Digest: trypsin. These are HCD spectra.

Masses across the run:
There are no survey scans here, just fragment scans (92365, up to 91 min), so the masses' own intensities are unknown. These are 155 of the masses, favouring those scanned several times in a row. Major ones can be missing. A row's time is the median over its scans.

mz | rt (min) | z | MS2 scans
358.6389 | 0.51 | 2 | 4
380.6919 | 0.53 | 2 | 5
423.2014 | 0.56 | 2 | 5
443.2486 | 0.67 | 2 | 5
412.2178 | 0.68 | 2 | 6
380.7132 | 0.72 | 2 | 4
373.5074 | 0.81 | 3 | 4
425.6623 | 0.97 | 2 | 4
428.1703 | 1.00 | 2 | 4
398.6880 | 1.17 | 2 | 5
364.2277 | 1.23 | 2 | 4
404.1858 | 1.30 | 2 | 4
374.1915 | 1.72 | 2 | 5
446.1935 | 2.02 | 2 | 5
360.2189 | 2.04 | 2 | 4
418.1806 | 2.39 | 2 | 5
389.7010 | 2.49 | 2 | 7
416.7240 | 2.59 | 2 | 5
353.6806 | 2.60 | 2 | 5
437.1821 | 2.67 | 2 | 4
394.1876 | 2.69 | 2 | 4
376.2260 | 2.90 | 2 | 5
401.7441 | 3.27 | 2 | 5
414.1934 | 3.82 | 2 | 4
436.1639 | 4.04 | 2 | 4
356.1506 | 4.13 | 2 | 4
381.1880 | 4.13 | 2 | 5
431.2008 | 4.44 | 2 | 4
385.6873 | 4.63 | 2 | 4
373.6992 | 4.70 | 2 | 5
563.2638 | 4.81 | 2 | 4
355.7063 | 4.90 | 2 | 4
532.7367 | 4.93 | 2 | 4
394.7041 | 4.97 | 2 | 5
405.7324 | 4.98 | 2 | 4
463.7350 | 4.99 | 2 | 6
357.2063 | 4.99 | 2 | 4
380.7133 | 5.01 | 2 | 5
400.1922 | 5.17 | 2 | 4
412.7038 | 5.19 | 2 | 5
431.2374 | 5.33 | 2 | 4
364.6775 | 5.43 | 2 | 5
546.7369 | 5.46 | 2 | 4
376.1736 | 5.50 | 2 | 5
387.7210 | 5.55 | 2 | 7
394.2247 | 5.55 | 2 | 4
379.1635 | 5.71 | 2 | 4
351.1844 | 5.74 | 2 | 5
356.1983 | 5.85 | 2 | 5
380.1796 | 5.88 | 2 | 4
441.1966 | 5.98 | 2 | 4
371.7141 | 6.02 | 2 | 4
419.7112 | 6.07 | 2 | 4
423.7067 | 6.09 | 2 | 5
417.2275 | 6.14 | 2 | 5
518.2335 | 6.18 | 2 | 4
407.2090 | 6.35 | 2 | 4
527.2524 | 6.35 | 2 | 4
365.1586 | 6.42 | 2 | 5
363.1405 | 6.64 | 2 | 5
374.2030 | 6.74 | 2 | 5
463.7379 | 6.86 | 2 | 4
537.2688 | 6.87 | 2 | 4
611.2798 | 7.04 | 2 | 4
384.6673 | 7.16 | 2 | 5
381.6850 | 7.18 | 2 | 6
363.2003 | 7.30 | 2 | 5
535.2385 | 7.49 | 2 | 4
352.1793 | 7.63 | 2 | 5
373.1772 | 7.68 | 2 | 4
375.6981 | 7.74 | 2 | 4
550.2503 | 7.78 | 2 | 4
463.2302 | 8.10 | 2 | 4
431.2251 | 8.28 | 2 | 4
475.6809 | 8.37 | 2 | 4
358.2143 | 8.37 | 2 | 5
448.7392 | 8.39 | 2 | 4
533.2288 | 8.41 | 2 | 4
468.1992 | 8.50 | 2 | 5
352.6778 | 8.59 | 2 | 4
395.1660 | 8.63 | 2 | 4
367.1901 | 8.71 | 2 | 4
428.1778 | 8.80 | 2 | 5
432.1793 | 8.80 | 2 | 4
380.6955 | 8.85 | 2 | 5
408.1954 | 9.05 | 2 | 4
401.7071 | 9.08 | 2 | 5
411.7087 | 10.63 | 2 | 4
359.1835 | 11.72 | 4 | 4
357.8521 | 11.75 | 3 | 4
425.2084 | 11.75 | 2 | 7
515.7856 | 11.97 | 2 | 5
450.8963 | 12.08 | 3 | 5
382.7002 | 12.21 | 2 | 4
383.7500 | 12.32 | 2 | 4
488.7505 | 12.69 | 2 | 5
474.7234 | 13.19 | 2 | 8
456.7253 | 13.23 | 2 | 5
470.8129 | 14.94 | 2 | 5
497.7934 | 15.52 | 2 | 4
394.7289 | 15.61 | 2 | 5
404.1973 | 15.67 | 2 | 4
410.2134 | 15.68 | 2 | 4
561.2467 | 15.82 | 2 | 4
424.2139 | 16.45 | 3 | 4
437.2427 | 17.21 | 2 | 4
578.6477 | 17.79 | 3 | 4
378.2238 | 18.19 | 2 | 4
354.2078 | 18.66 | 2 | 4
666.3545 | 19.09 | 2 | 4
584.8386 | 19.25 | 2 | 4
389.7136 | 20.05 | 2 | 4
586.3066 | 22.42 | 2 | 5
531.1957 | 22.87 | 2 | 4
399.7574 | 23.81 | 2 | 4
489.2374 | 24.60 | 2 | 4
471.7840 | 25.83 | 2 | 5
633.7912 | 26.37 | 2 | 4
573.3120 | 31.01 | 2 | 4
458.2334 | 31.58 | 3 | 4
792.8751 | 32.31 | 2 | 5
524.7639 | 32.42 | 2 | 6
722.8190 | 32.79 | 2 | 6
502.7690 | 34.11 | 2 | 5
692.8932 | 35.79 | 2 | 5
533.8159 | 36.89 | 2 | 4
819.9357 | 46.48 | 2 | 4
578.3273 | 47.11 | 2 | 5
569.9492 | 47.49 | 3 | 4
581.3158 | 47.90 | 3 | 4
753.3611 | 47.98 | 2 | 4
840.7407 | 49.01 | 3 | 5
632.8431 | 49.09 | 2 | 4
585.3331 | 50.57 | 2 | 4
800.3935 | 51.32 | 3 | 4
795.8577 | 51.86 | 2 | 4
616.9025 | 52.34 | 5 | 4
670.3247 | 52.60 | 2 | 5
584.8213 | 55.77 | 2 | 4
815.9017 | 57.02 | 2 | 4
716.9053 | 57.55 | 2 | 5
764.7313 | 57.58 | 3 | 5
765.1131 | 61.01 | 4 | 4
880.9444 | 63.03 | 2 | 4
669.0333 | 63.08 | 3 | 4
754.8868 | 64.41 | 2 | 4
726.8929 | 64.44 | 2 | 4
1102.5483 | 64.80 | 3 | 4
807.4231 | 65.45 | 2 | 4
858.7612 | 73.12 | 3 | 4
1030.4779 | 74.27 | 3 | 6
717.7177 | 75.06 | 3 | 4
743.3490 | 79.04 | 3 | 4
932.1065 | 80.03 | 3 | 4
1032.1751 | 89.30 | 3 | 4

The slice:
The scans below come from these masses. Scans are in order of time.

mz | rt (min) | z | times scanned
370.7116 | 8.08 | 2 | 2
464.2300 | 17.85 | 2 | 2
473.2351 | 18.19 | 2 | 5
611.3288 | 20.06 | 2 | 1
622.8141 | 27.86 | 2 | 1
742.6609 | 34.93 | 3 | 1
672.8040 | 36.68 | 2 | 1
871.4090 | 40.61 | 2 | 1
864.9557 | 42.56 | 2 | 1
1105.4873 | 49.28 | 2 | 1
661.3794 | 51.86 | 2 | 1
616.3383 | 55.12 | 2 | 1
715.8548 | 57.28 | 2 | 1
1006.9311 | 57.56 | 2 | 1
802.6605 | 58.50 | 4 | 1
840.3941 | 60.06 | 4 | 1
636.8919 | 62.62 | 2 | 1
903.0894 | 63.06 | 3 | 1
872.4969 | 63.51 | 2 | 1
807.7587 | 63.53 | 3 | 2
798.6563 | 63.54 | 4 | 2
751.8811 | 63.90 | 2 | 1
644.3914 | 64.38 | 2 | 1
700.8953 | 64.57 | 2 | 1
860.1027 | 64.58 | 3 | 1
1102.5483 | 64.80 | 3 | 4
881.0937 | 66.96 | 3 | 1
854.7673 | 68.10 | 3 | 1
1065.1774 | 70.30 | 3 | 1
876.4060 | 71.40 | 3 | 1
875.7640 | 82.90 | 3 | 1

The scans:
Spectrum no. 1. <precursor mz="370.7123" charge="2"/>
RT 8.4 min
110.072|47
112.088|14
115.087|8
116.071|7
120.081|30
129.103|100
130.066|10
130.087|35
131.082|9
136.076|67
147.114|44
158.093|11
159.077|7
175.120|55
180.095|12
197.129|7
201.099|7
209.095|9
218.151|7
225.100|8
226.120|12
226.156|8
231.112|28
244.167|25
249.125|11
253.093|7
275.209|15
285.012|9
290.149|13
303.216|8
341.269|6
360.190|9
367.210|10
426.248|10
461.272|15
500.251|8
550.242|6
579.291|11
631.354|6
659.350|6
Labelled peaks: no ion series assigned
First choice: unknown

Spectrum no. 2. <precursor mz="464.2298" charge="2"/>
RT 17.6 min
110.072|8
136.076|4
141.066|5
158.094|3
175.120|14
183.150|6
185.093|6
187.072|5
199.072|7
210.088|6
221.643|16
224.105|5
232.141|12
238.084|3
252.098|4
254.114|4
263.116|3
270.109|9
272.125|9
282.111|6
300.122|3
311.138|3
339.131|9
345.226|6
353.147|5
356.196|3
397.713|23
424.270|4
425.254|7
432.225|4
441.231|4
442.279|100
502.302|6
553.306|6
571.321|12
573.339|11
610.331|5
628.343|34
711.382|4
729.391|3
Labelled peaks: 158.09 [y1-NH3], 175.12 [y1], 185.09 [internal T(-h2o)T], 187.07 [internal GE], 199.07 [b2], 221.64 [y4++], 232.14 [y2], 272.13 [a3], 282.11 [b3-H2O], 300.12 [b3], 339.13 [b4-H2O], 345.23 [y3], 356.20 [y7-H2O++], 397.71 [y8-H2O++], 424.27 [y4-H2O], 425.25 [y4-NH3], 442.28 [y4], 553.31 [y5-H2O], 571.32 [y5], 610.33 [y6-H2O], 628.34 [y6], 711.38 [y7-H2O], 729.39 [y7]
First choice: DT(-h2o)TGEPLGR 0.40; alternatively D(-h2o)TTGEPLGR 0.25; alternatively DTT(-h2o)GEPLGR 0.25

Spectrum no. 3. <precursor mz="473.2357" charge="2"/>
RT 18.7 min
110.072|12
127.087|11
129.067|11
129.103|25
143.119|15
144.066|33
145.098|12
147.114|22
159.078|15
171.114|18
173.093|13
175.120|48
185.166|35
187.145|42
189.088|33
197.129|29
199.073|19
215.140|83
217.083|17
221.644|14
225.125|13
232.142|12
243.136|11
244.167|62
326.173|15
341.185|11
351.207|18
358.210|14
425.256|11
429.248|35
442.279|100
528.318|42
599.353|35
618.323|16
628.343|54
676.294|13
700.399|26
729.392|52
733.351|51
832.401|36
Labelled peaks: 175.12 [y1], 189.09 [a2], 199.07 [b2-H2O], 217.08 [b2], 221.64 [y4++], 232.14 [y2], 425.26 [y4-NH3], 442.28 [y4], 628.34 [y6], 729.39 [y7]
First choice: DTTGEPLGR 0.99

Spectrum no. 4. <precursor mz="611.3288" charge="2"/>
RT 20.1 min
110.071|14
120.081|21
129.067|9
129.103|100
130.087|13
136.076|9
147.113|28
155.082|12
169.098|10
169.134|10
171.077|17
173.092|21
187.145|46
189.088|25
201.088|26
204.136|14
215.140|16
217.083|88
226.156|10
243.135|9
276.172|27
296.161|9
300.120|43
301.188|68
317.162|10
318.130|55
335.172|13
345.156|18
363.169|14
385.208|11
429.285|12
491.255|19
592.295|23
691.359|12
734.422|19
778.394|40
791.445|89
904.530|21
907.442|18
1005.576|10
Labelled peaks: 120.08 [F immonium], 129.10 [y1-H2O], 130.09 [y1-NH3], 147.11 [y1], 155.08 [internal PG], 187.15 [internal TL-CO], 189.09 [a2], 204.14 [y2], 215.14 [internal TL], 217.08 [b2], 226.16 [internal KP], 276.17 [internal FK], 300.12 [b3-H2O], 301.19 [y3], 318.13 [b3], 363.17 [internal GGTF], 429.29 [y4], 734.42 [y7], 791.45 [y8], 904.53 [y9], 1005.58 [y10]
First choice: TDTLGGTFKPGK 0.99

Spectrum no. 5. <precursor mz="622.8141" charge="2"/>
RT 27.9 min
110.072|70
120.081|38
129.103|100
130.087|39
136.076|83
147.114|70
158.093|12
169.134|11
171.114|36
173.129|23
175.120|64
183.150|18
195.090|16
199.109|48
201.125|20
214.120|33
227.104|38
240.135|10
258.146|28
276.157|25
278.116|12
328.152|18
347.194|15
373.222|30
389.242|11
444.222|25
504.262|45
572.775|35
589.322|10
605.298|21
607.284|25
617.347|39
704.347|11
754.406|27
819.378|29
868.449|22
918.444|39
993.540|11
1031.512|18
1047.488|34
Labelled peaks: 110.07 [H immonium], 136.08 [Y immonium], 158.09 [y1-NH3], 175.12 [y1], 214.12 [b2], 373.22 [y3], 504.26 [y4], 617.35 [y5], 754.41 [y6], 868.45 [y7], 1031.51 [y8]
First choice: VNYNHIMPTR 0.99

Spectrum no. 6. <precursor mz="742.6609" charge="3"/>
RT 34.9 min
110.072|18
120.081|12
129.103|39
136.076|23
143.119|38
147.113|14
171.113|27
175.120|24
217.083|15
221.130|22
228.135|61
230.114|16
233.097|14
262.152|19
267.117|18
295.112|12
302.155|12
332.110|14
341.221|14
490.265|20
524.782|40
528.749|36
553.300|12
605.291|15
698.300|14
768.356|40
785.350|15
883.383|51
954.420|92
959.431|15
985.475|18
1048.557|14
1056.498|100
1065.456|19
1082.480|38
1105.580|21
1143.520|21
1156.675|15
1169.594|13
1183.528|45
Labelled peaks: 110.07 [H immonium], 136.08 [Y immonium], 175.12 [y1], 217.08 [b2], 332.11 [b3], 785.35 [y6], 985.48 [y8], 1056.50 [y9], 1169.59 [y10]
First choice: TDDETM(ox)ANYIASLNHEETR 0.90
Probably co-isolated: GLMTQADYDEVSR, 2+, precursor 742.84. Ions: 171.11 [b2], 262.15 [y2], 302.16 [b3], 490.27 [y4], 605.29 [y5], 768.36 [y6], 883.38 [y7], 954.42 [y8], 1082.48 [y9], 1183.53 [y10]

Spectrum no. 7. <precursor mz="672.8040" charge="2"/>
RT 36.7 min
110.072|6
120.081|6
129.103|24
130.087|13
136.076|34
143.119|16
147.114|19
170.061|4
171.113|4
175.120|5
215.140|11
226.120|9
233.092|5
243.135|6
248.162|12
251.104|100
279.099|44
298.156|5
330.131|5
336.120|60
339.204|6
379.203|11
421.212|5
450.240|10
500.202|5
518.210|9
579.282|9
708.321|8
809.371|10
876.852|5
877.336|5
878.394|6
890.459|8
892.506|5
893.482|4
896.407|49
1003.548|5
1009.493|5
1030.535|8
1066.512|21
Labelled peaks: 129.10 [y1-H2O], 130.09 [y1-NH3], 136.08 [Y immonium], 143.12 [internal GI-CO], 147.11 [y1], 171.11 [internal GI], 248.16 [y2], 251.10 [a2], 279.10 [b2], 330.13 [internal EEA], 336.12 [b3], 379.20 [y3], 421.21 [internal YGIS], 450.24 [y4], 579.28 [y5], 708.32 [y6], 809.37 [y7], 878.39 [y8-H2O], 896.41 [y8], 1009.49 [y9], 1066.51 [y10]
First choice: DYGISTEEAMTK 0.99

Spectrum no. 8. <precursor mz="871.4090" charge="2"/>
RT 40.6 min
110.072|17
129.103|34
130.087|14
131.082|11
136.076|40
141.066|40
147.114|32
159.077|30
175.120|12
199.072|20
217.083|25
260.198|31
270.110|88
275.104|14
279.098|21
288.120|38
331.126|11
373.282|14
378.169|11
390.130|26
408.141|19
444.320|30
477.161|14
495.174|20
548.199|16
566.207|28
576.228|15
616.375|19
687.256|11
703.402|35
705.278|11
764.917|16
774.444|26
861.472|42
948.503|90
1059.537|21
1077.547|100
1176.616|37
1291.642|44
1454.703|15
Labelled peaks: 129.10 [y1-H2O], 130.09 [y1-NH3], 131.08 [a2], 136.08 [Y immonium], 141.07 [b2-H2O], 147.11 [y1], 159.08 [b2], 199.07 [internal SE-H2O], 217.08 [internal SE], 260.20 [y2], 270.11 [b3-H2O], 279.10 [internal YD], 288.12 [b3], 331.13 [internal ASGD], 373.28 [y3], 378.17 [internal YDV], 390.13 [internal EYD-H2O], 408.14 [internal EYD], 444.32 [y4], 495.17 [internal SEYD], 548.20 [b5-H2O], 566.21 [b5], 616.38 [y6], 703.40 [y7], 774.44 [y8], 861.47 [y9], 948.50 [y10], 1059.54 [y11-H2O], 1077.55 [y11], 1176.62 [y12], 1291.64 [y13], 1454.70 [y14]
First choice: ASEYDVESSASGDAILK 0.99

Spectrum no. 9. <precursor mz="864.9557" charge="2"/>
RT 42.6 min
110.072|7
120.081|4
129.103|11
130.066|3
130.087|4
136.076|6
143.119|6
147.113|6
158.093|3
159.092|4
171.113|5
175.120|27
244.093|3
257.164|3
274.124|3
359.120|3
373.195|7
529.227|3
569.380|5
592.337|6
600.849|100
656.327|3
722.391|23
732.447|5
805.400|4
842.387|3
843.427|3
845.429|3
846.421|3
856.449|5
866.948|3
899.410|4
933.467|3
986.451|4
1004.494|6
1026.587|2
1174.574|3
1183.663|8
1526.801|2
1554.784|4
Labelled peaks: 136.08 [Y immonium], 143.12 [a2], 158.09 [y1-NH3], 171.11 [b2], 175.12 [y1], 244.09 [internal DQ], 257.16 [y2-NH3], 359.12 [internal DQD], 529.23 [b5], 569.38 [y5], 592.34 [y10-NH3++], 600.85 [y10++], 722.39 [y12++], 732.45 [y6], 856.45 [prec-NH3++], 1183.66 [y10-NH3], 1526.80 [a14], 1554.78 [b14]
First choice: AVDQDPNTRYPVVVR 0.90

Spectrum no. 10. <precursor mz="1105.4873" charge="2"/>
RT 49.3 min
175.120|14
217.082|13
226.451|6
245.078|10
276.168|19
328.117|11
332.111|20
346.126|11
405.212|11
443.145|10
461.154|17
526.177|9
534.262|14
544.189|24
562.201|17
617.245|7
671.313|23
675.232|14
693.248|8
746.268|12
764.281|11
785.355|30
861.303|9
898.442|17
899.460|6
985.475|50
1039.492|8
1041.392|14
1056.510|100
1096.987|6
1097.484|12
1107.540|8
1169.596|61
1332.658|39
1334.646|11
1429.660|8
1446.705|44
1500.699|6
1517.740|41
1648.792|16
Compared with scan 6, the neutral mass is about 16.00 Da lighter. The peaks in common include scan 6's b2, b3, y1, y6, y8, y9 and y10.
Labelled peaks: 175.12 [y1], 217.08 [b2], 245.08 [internal DE], 276.17 [y2], 328.12 [internal DET-H2O], 332.11 [b3], 346.13 [internal DET], 405.21 [y3], 443.15 [b4-H2O], 461.15 [b4], 544.19 [b5-H2O], 562.20 [b5], 671.31 [y5], 675.23 [b6-H2O], 693.25 [b6], 746.27 [b7-H2O], 764.28 [b7], 785.36 [y6], 861.30 [b8-NH3], 898.44 [y7], 985.48 [y8], 1039.49 [y9-NH3], 1041.39 [b9], 1056.51 [y9], 1096.99 [prec-NH3++], 1097.48 [prec-NH3++ M+1], 1169.60 [y10], 1332.66 [y11], 1446.71 [y12], 1517.74 [y13], 1648.79 [y14]
First choice: TDDETMANYIASLNHEETR 0.99

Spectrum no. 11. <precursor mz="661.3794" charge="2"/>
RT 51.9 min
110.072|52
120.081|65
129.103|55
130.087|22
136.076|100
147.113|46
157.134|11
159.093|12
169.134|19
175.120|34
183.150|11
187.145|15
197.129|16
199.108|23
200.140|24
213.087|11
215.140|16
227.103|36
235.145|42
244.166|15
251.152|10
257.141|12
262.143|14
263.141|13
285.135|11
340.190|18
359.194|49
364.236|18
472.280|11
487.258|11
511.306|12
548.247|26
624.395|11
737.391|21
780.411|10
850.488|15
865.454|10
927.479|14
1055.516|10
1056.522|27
Labelled peaks: 110.07 [H immonium], 120.08 [F immonium], 129.10 [y1-H2O], 130.09 [y1-NH3], 147.11 [y1], 199.11 [a2], 213.09 [internal PD], 227.10 [b2], 251.15 [internal IH], 262.14 [y2], 340.19 [b3], 359.19 [y3], 364.24 [internal IHI], 472.28 [y4], 487.26 [b4], 511.31 [internal LFIH], 850.49 [b7]
First choice: PELFIHIIPDK 0.99

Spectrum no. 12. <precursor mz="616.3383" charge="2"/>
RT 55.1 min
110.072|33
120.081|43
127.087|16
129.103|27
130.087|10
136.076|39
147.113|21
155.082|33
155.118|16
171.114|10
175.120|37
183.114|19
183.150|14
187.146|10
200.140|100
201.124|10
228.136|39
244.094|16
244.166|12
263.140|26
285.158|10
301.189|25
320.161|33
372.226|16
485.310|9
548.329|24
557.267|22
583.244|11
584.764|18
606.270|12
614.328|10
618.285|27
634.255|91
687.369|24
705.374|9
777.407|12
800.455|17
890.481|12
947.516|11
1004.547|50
Labelled peaks: 120.08 [F immonium], 127.09 [internal GP-CO], 129.10 [y1-H2O], 130.09 [y1-NH3], 147.11 [y1], 155.08 [internal GP], 171.11 [internal IG], 183.11 [internal LS-H2O], 200.14 [a2], 201.12 [internal LS], 228.14 [b2], 244.17 [y2], 285.16 [b3], 301.19 [y3], 372.23 [y4], 485.31 [y5], 614.33 [b6-H2O], 687.37 [y7], 800.46 [y8], 947.52 [y9], 1004.55 [y10]
First choice: NIGFLSDIAGPK 0.99

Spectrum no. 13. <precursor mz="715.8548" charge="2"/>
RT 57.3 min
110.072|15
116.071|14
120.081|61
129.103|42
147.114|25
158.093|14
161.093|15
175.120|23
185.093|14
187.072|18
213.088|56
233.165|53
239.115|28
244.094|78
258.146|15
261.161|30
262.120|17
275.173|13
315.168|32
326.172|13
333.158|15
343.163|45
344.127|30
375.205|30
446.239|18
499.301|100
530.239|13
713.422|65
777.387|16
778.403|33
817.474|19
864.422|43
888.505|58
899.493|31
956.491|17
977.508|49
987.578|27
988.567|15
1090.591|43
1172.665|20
Labelled peaks: 129.10 [y1-H2O], 147.11 [y1], 161.09 [a2], 258.15 [a3], 275.17 [y2], 713.42 [y6], 899.49 [y7]
First choice: STPDMWPDLIQK 0.90

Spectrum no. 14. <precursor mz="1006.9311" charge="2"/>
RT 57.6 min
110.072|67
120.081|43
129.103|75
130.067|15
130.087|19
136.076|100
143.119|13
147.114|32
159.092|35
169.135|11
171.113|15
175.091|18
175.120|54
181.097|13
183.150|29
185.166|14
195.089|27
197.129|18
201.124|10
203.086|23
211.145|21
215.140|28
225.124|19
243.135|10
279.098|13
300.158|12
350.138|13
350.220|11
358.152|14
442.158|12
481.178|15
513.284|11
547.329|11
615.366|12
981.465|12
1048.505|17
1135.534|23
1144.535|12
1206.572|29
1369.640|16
Labelled peaks: 129.10 [y1-H2O], 130.09 [y1-NH3], 136.08 [Y immonium], 147.11 [y1], 159.09 [W immonium], 175.09 [a2], 203.09 [b2], 350.14 [internal AYD], 481.18 [b4], 547.33 [y4], 1048.51 [y9], 1135.53 [y10], 1206.57 [y11], 1369.64 [y12]
First choice: MAYDYYASGAEDEWTLK 0.99

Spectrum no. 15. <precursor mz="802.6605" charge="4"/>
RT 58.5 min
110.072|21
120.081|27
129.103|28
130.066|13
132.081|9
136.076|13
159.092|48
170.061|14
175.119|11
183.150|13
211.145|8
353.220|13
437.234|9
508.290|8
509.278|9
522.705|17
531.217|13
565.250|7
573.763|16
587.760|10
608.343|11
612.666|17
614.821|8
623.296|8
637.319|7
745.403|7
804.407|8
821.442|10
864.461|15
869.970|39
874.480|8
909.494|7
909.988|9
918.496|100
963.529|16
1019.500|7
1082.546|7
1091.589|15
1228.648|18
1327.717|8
Labelled peaks: 110.07 [H immonium], 120.08 [F immonium], 136.08 [Y immonium], 159.09 [W immonium], 175.12 [y1], 508.29 [y4], 522.71 [b9-NH3++], 531.22 [b9++], 587.76 [b10++], 612.67 [y17+++], 821.44 [y15++], 864.46 [y7], 869.97 [y16++], 909.49 [y17-H2O++], 909.99 [y17-NH3++], 918.50 [y17++], 963.53 [y8], 1091.59 [y9], 1228.65 [y10], 1327.72 [y11]
First choice: WGSNAFHNM(ox)LVVPPGSGIVHQVNLEYLGR 0.90

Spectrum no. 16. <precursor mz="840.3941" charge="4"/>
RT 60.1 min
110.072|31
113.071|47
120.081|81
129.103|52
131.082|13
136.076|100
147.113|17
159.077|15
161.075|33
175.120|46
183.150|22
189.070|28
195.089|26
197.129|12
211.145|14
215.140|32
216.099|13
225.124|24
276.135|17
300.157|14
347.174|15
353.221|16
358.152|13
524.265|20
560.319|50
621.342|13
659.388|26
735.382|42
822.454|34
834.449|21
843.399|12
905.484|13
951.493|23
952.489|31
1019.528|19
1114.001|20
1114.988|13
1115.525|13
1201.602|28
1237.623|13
Labelled peaks: 110.07 [H immonium], 131.08 [a2], 136.08 [Y immonium], 159.08 [b2], 175.12 [y1], 621.34 [y5], 735.38 [y6], 834.45 [y7], 905.48 [y8], 1019.53 [y9], 1114.00 [b22++]
First choice: SAEYM(ox)THAPLGSLNSVGGVATEINAVNYVSPR with a potassium ion in place of a proton (+37.956 Da); the site is not settled 0.35

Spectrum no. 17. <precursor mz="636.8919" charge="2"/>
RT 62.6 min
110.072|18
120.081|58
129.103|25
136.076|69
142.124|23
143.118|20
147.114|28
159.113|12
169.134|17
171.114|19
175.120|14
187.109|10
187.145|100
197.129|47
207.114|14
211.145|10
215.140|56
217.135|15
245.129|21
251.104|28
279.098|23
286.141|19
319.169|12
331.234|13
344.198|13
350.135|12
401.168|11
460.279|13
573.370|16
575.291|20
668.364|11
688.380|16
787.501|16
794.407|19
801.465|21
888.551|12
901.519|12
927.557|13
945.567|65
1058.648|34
Labelled peaks: 129.10 [y1-H2O], 143.12 [internal IG-CO], 147.11 [y1], 171.11 [internal IG], 187.15 [a2], 197.13 [b2-H2O], 215.14 [b2], 331.23 [y3], 460.28 [y4], 573.37 [y5], 787.50 [y7], 888.55 [y8], 927.56 [y9-H2O], 945.57 [y9], 1058.65 [y10]
First choice: ITIGTTILEAIK 0.99

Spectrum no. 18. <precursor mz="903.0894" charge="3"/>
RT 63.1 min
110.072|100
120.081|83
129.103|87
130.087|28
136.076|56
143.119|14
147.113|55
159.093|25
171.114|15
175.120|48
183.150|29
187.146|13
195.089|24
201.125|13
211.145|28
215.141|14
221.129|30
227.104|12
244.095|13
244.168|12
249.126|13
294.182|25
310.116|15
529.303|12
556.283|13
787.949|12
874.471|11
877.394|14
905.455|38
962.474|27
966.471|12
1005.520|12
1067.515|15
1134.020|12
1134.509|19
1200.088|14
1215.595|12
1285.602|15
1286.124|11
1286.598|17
Labelled peaks: 110.07 [H immonium], 120.08 [F immonium], 129.10 [y1-H2O], 130.09 [y1-NH3], 143.12 [internal GI-CO], 147.11 [y1], 171.11 [internal GI], 195.09 [b2], 221.13 [y3++], 294.18 [y2], 310.12 [b3], 556.28 [y4], 877.39 [b16++], 1134.02 [b21++], 1134.51 [y20-NH3++], 1285.60 [y23++]
First choice: HGDIEMGIQRPMDSGELGLDDFFK 0.90

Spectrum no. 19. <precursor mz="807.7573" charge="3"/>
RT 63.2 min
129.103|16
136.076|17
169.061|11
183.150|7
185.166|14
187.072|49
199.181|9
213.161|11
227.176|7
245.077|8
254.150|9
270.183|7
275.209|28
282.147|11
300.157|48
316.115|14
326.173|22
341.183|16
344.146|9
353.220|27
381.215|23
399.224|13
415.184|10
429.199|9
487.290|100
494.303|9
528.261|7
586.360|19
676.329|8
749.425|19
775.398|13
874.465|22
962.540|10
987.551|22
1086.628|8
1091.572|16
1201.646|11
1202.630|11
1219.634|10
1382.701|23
Labelled peaks: 129.10 [y1-H2O], 136.08 [Y immonium], 169.06 [b2-H2O], 185.17 [internal LV-CO], 187.07 [b2], 199.18 [internal LL-CO], 213.16 [internal LV], 227.18 [internal LL], 245.08 [internal DE], 270.18 [internal GLV], 275.21 [y2], 282.15 [b3-H2O], 300.16 [b3], 316.12 [internal ADE], 341.18 [internal PDK], 344.15 [internal DEV], 381.22 [b4-H2O], 399.22 [b4], 415.18 [internal ADEV], 429.20 [internal LADE], 487.29 [y4], 494.30 [b5-H2O], 586.36 [y5], 749.43 [y6], 962.54 [y8], 1091.57 [y9], 1202.63 [b11], 1219.63 [y10], 1382.70 [y11]
First choice: EGLVLLADEVYQENVYVPDKK 0.99
Probably co-isolated: DSPLDVIVVNDSGGVK, 2+, precursor 807.42. Ions: 676.33 [y7], 775.40 [y8], 874.47 [y9], 987.55 [y10], 1201.65 [y12]

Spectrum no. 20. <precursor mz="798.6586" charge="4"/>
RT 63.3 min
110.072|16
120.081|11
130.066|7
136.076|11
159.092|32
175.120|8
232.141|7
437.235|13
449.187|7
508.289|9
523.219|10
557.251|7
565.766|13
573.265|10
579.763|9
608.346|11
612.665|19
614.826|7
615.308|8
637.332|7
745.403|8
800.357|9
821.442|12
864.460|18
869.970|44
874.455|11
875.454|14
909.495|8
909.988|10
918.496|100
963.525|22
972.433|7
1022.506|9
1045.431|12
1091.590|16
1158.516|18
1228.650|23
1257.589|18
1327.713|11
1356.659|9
Against scan 15, this peptide measures about 16.01 Da lighter. The peaks in common include scan 15's y8, y9, y10, y11, y15++, y16++, y17++ and y17+++. Shifted by that mass, divided by the ion's charge: that scan's b9++ to 523.22, b10++ to 579.76.
Labelled peaks: 110.07 [H immonium], 120.08 [F immonium], 136.08 [Y immonium], 159.09 [W immonium], 175.12 [y1], 232.14 [y2], 449.19 [b8-NH3++], 508.29 [y4], 523.22 [b9++], 579.76 [b10++], 612.67 [y17+++], 614.83 [y10++], 637.33 [y5], 800.36 [b7], 821.44 [y15++], 864.46 [y7], 869.97 [y16++], 909.50 [y17-H2O++], 909.99 [y17-NH3++], 918.50 [y17++], 963.53 [y8], 1045.43 [b9], 1091.59 [y9], 1158.52 [b10], 1228.65 [y10], 1257.59 [b11], 1327.71 [y11], 1356.66 [b12]
First choice: WGSNAFHNMLVVPPGSGIVHQVNLEYLGR 0.99

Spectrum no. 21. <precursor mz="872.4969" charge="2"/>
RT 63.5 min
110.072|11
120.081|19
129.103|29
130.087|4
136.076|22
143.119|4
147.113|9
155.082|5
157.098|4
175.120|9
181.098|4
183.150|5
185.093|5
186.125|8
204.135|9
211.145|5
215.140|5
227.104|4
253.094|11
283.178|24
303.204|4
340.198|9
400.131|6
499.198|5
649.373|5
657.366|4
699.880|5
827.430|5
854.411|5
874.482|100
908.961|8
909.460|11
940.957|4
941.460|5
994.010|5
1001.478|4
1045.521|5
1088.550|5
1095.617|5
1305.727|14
Labelled peaks: 120.08 [F immonium], 129.10 [a2], 130.09 [y1-NH3], 147.11 [y1], 157.10 [b2], 186.13 [y2-H2O], 204.14 [y2], 283.18 [internal PGK], 303.20 [y3], 340.20 [internal GPGK], 649.37 [y6], 657.37 [internal PLFDAI], 1095.62 [b11], 1305.73 [y12]
First choice: VGPGKPLFDAIFQAVGK 0.90

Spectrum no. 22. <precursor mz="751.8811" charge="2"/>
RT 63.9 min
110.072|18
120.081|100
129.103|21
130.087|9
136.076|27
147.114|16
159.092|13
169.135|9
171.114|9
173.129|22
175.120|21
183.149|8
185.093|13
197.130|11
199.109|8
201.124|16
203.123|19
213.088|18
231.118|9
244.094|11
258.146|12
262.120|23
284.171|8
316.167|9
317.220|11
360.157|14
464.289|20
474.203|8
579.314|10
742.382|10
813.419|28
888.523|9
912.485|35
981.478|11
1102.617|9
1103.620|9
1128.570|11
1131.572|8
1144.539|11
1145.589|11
Labelled peaks: 120.08 [F immonium], 129.10 [y1-H2O], 130.09 [y1-NH3], 136.08 [Y immonium], 147.11 [y1], 171.11 [internal VA], 213.09 [b2-H2O], 262.12 [internal FN], 317.22 [y3], 360.16 [b3-H2O], 464.29 [y4], 474.20 [b4-H2O], 579.31 [y5], 742.38 [y6], 813.42 [y7], 912.49 [y8]
First choice: ETFNVVAYDFGIK 0.99

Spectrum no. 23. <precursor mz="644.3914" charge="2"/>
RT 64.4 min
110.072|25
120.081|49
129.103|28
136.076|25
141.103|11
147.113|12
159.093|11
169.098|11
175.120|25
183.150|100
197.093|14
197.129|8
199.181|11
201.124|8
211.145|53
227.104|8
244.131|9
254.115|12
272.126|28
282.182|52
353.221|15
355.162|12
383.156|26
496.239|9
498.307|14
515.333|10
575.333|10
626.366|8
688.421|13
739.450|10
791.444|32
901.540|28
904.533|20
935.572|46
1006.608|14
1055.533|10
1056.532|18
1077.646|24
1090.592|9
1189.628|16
Labelled peaks: 136.08 [Y immonium], 175.12 [y1], 183.15 [a2], 211.15 [b2], 282.18 [b3], 498.31 [y5-NH3], 515.33 [y5], 1006.61 [y9], 1077.65 [y10]
First choice: PLAVYTKLGIGR 0.55

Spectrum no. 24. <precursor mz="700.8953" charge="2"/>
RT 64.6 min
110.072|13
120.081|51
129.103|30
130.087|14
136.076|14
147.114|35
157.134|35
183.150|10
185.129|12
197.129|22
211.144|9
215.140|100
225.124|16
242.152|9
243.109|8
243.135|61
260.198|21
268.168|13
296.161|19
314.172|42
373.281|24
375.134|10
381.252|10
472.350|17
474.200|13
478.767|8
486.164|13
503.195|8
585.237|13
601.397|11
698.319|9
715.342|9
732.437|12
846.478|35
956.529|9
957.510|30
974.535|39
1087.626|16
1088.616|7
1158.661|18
Labelled peaks: 129.10 [y1-H2O], 130.09 [y1-NH3], 147.11 [y1], 157.13 [internal LA-CO], 185.13 [internal LA], 215.14 [a2], 225.12 [b2-H2O], 242.15 [internal IQ], 243.11 [internal QN], 243.14 [b2], 260.20 [y2], 296.16 [b3-H2O], 314.17 [b3], 373.28 [y3], 375.13 [internal NME], 472.35 [y4], 474.20 [internal NMEV], 478.77 [y8-H2O++], 503.20 [internal QNME], 601.40 [y5], 732.44 [y6], 846.48 [y7], 956.53 [y8-H2O], 957.51 [y8-NH3], 974.54 [y8], 1087.63 [y9], 1158.66 [y10]
First choice: ELAIQNMEVLLK 0.99

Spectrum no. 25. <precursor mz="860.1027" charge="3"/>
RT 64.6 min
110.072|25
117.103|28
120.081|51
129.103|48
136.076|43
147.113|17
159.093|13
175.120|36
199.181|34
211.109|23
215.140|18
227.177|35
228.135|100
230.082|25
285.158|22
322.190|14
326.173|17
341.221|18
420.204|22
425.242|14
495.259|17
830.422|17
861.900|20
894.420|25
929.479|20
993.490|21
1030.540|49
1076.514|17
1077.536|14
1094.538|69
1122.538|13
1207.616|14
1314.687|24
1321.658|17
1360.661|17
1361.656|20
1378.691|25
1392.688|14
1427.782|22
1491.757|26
Labelled peaks: 110.07 [H immonium], 136.08 [Y immonium], 175.12 [y1], 1360.66 [y11], 1361.66 [y11 M+1]
First choice: YM(ox)TGVPDIVIIVDQHEEYTALR 0.60
Probably co-isolated: VQLGNITVDM(ox)VLGGMR, 2+, precursor 859.95. Ions: 228.14 [b2], 341.22 [b3], 420.20 [y4], 894.42 [y8], 993.49 [y9], 1094.54 [y10], 1207.62 [y11], 1321.66 [y12], 1491.76 [y14]

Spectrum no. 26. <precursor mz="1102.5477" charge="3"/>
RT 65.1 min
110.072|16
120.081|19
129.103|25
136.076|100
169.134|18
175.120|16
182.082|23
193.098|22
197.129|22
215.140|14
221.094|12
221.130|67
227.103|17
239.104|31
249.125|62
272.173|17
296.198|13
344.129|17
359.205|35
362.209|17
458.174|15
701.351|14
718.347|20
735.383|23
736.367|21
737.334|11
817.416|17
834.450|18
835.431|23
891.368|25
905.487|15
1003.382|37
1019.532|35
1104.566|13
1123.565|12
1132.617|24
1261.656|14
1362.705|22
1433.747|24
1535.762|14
Labelled peaks: 110.07 [H immonium], 136.08 [Y immonium], 175.12 [y1], 221.13 [y4-NH3++], 272.17 [y2], 359.21 [y3], 735.38 [y6], 834.45 [y7], 891.37 [b8], 905.49 [y8], 1019.53 [y9], 1132.62 [y10], 1261.66 [y11], 1362.71 [y12], 1433.75 [y13]
First choice: SAEYMTHAPLGSLNSVGGVATEINAVNYVSPR selected as M+1 0.65; alternatively SAEYMTHAPLGSLN(deam)SVGGVATEINAVNYVSPR 0.20

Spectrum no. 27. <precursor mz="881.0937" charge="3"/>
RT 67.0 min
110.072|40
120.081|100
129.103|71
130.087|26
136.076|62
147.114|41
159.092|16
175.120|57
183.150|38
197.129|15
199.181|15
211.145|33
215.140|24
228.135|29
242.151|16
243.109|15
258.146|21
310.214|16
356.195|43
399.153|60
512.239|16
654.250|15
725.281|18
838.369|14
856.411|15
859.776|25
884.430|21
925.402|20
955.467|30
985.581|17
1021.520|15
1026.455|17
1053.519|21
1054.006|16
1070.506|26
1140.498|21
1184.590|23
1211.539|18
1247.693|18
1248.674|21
Labelled peaks: 120.08 [F immonium], 175.12 [y1], 228.14 [b2], 242.15 [internal AGL], 258.15 [internal GLS], 356.20 [b3], 884.43 [y7], 955.47 [y8]
First choice: LNQLQAGLSALEDAM(ox)DAGFDDFKR 0.90

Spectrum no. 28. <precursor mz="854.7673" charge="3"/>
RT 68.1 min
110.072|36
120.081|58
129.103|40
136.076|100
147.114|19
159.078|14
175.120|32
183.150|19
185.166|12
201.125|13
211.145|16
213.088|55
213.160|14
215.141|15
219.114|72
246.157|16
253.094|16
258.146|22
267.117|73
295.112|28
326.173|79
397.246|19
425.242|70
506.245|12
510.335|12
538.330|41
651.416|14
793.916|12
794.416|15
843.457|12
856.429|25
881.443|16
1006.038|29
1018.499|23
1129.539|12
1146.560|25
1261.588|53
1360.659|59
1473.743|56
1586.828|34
Labelled peaks: 110.07 [H immonium], 136.08 [Y immonium], 159.08 [internal TG], 175.12 [y1], 185.17 [internal IV-CO], 213.09 [internal PD], 213.16 [internal IV], 258.15 [internal TGV], 267.12 [a2], 295.11 [b2], 326.17 [internal PDI], 425.24 [internal VPDI], 538.33 [internal PDIVI], 651.42 [internal PDIVII], 793.92 [y13++], 794.42 [y13++ M+1], 843.46 [y14++], 881.44 [y7], 1006.04 [y17++], 1018.50 [y8], 1129.54 [y9-NH3], 1146.56 [y9], 1261.59 [y10], 1360.66 [y11], 1473.74 [y12], 1586.83 [y13]
First choice: YMTGVPDIVIIVDQHEEYTALR 0.99

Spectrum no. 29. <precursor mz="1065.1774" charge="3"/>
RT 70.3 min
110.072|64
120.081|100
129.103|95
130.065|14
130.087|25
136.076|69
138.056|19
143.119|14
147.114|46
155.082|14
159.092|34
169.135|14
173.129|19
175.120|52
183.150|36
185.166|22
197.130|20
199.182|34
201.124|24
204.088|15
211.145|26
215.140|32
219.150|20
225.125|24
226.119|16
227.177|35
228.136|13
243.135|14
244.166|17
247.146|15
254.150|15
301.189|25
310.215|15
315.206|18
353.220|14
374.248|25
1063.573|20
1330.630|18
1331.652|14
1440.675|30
Labelled peaks: no ion series assigned
First choice: unassigned

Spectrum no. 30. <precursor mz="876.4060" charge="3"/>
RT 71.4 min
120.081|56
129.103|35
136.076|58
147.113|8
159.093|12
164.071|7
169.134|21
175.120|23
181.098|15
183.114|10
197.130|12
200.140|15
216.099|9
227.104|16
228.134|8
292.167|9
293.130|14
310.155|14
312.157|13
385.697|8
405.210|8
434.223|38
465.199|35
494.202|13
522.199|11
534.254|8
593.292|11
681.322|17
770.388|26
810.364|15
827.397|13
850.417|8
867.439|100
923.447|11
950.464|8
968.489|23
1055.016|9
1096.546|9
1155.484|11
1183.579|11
Labelled peaks: 120.08 [F immonium], 136.08 [Y immonium], 169.13 [internal PV-CO], 175.12 [y1], 197.13 [internal PV], 216.10 [internal SQ], 312.16 [b3], 385.70 [y6++], 434.22 [y7++], 770.39 [y6], 850.42 [y7-NH3], 867.44 [y7], 968.49 [y8], 1096.55 [y9], 1183.58 [y10]
First choice: VDPVTGEMFTFGYSQTPPYATYR 0.90

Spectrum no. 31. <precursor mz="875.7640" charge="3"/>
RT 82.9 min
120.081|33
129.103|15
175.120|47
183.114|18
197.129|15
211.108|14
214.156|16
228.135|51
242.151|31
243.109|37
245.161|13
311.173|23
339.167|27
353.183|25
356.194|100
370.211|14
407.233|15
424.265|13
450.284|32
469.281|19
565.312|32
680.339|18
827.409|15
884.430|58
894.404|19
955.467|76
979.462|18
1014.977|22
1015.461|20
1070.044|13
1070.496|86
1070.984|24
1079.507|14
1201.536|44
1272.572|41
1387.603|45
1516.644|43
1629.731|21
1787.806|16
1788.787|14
Compared with scan 27, the neutral mass is about 15.99 Da lighter. Recurring here: that scan's b2, b3, y1, y7 and y8.
Labelled peaks: 120.08 [F immonium], 175.12 [y1], 211.11 [b2-NH3], 214.16 [internal QL-CO], 228.14 [b2], 242.15 [internal QL], 243.11 [internal NQ], 339.17 [b3-NH3], 356.19 [b3], 370.21 [internal QLQ], 450.28 [y3], 469.28 [b4], 565.31 [y4], 680.34 [y5], 827.41 [y6], 884.43 [y7], 894.40 [y16++], 955.47 [y8], 979.46 [y18++], 1014.98 [y19++], 1070.50 [y9], 1201.54 [y10], 1272.57 [y11], 1387.60 [y12], 1516.64 [y13], 1629.73 [y14], 1787.81 [y16]
First choice: LNQLQAGLSALEDAMDAGFDDFKR 0.90

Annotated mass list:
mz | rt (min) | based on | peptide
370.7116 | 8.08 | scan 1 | unassigned
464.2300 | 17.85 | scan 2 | DT(-h2o)TGEPLGR (site uncertain)
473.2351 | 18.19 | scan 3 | DTTGEPLGR
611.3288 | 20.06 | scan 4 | TDTLGGTFKPGK
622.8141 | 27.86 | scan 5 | VNYNHIMPTR
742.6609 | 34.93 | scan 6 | TDDETM(ox)ANYIASLNHEETR
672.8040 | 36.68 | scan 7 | DYGISTEEAMTK
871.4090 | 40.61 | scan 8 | ASEYDVESSASGDAILK
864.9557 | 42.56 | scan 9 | AVDQDPNTRYPVVVR
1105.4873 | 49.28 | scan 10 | TDDETMANYIASLNHEETR
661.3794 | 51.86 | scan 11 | PELFIHIIPDK
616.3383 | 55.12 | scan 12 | NIGFLSDIAGPK
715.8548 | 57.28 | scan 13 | STPDMWPDLIQK
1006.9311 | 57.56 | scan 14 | MAYDYYASGAEDEWTLK
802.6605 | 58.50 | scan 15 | WGSNAFHNM(ox)LVVPPGSGIVHQVNLEYLGR
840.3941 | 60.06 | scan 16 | SAEYM(ox)THAPLGSLNSVGGVATEINAVNYVSPR with a potassium ion in place of a proton (+37.956 Da) (unlocalised) (only a guess)
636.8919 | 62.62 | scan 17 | ITIGTTILEAIK
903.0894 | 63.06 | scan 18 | HGDIEMGIQRPMDSGELGLDDFFK
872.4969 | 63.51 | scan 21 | VGPGKPLFDAIFQAVGK
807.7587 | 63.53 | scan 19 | EGLVLLADEVYQENVYVPDKK
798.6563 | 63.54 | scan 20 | WGSNAFHNMLVVPPGSGIVHQVNLEYLGR
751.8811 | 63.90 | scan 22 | ETFNVVAYDFGIK
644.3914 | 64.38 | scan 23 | PLAVYTKLGIGR (uncertain)
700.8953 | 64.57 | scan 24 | ELAIQNMEVLLK
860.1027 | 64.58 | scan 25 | YM(ox)TGVPDIVIIVDQHEEYTALR (uncertain)
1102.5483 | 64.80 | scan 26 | SAEYMTHAPLGSLNSVGGVATEINAVNYVSPR selected as M+1 (uncertain)
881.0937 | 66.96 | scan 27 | LNQLQAGLSALEDAM(ox)DAGFDDFKR
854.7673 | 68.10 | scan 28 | YMTGVPDIVIIVDQHEEYTALR
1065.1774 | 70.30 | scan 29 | unassigned
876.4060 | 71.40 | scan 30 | VDPVTGEMFTFGYSQTPPYATYR
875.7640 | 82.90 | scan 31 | LNQLQAGLSALEDAMDAGFDDFKR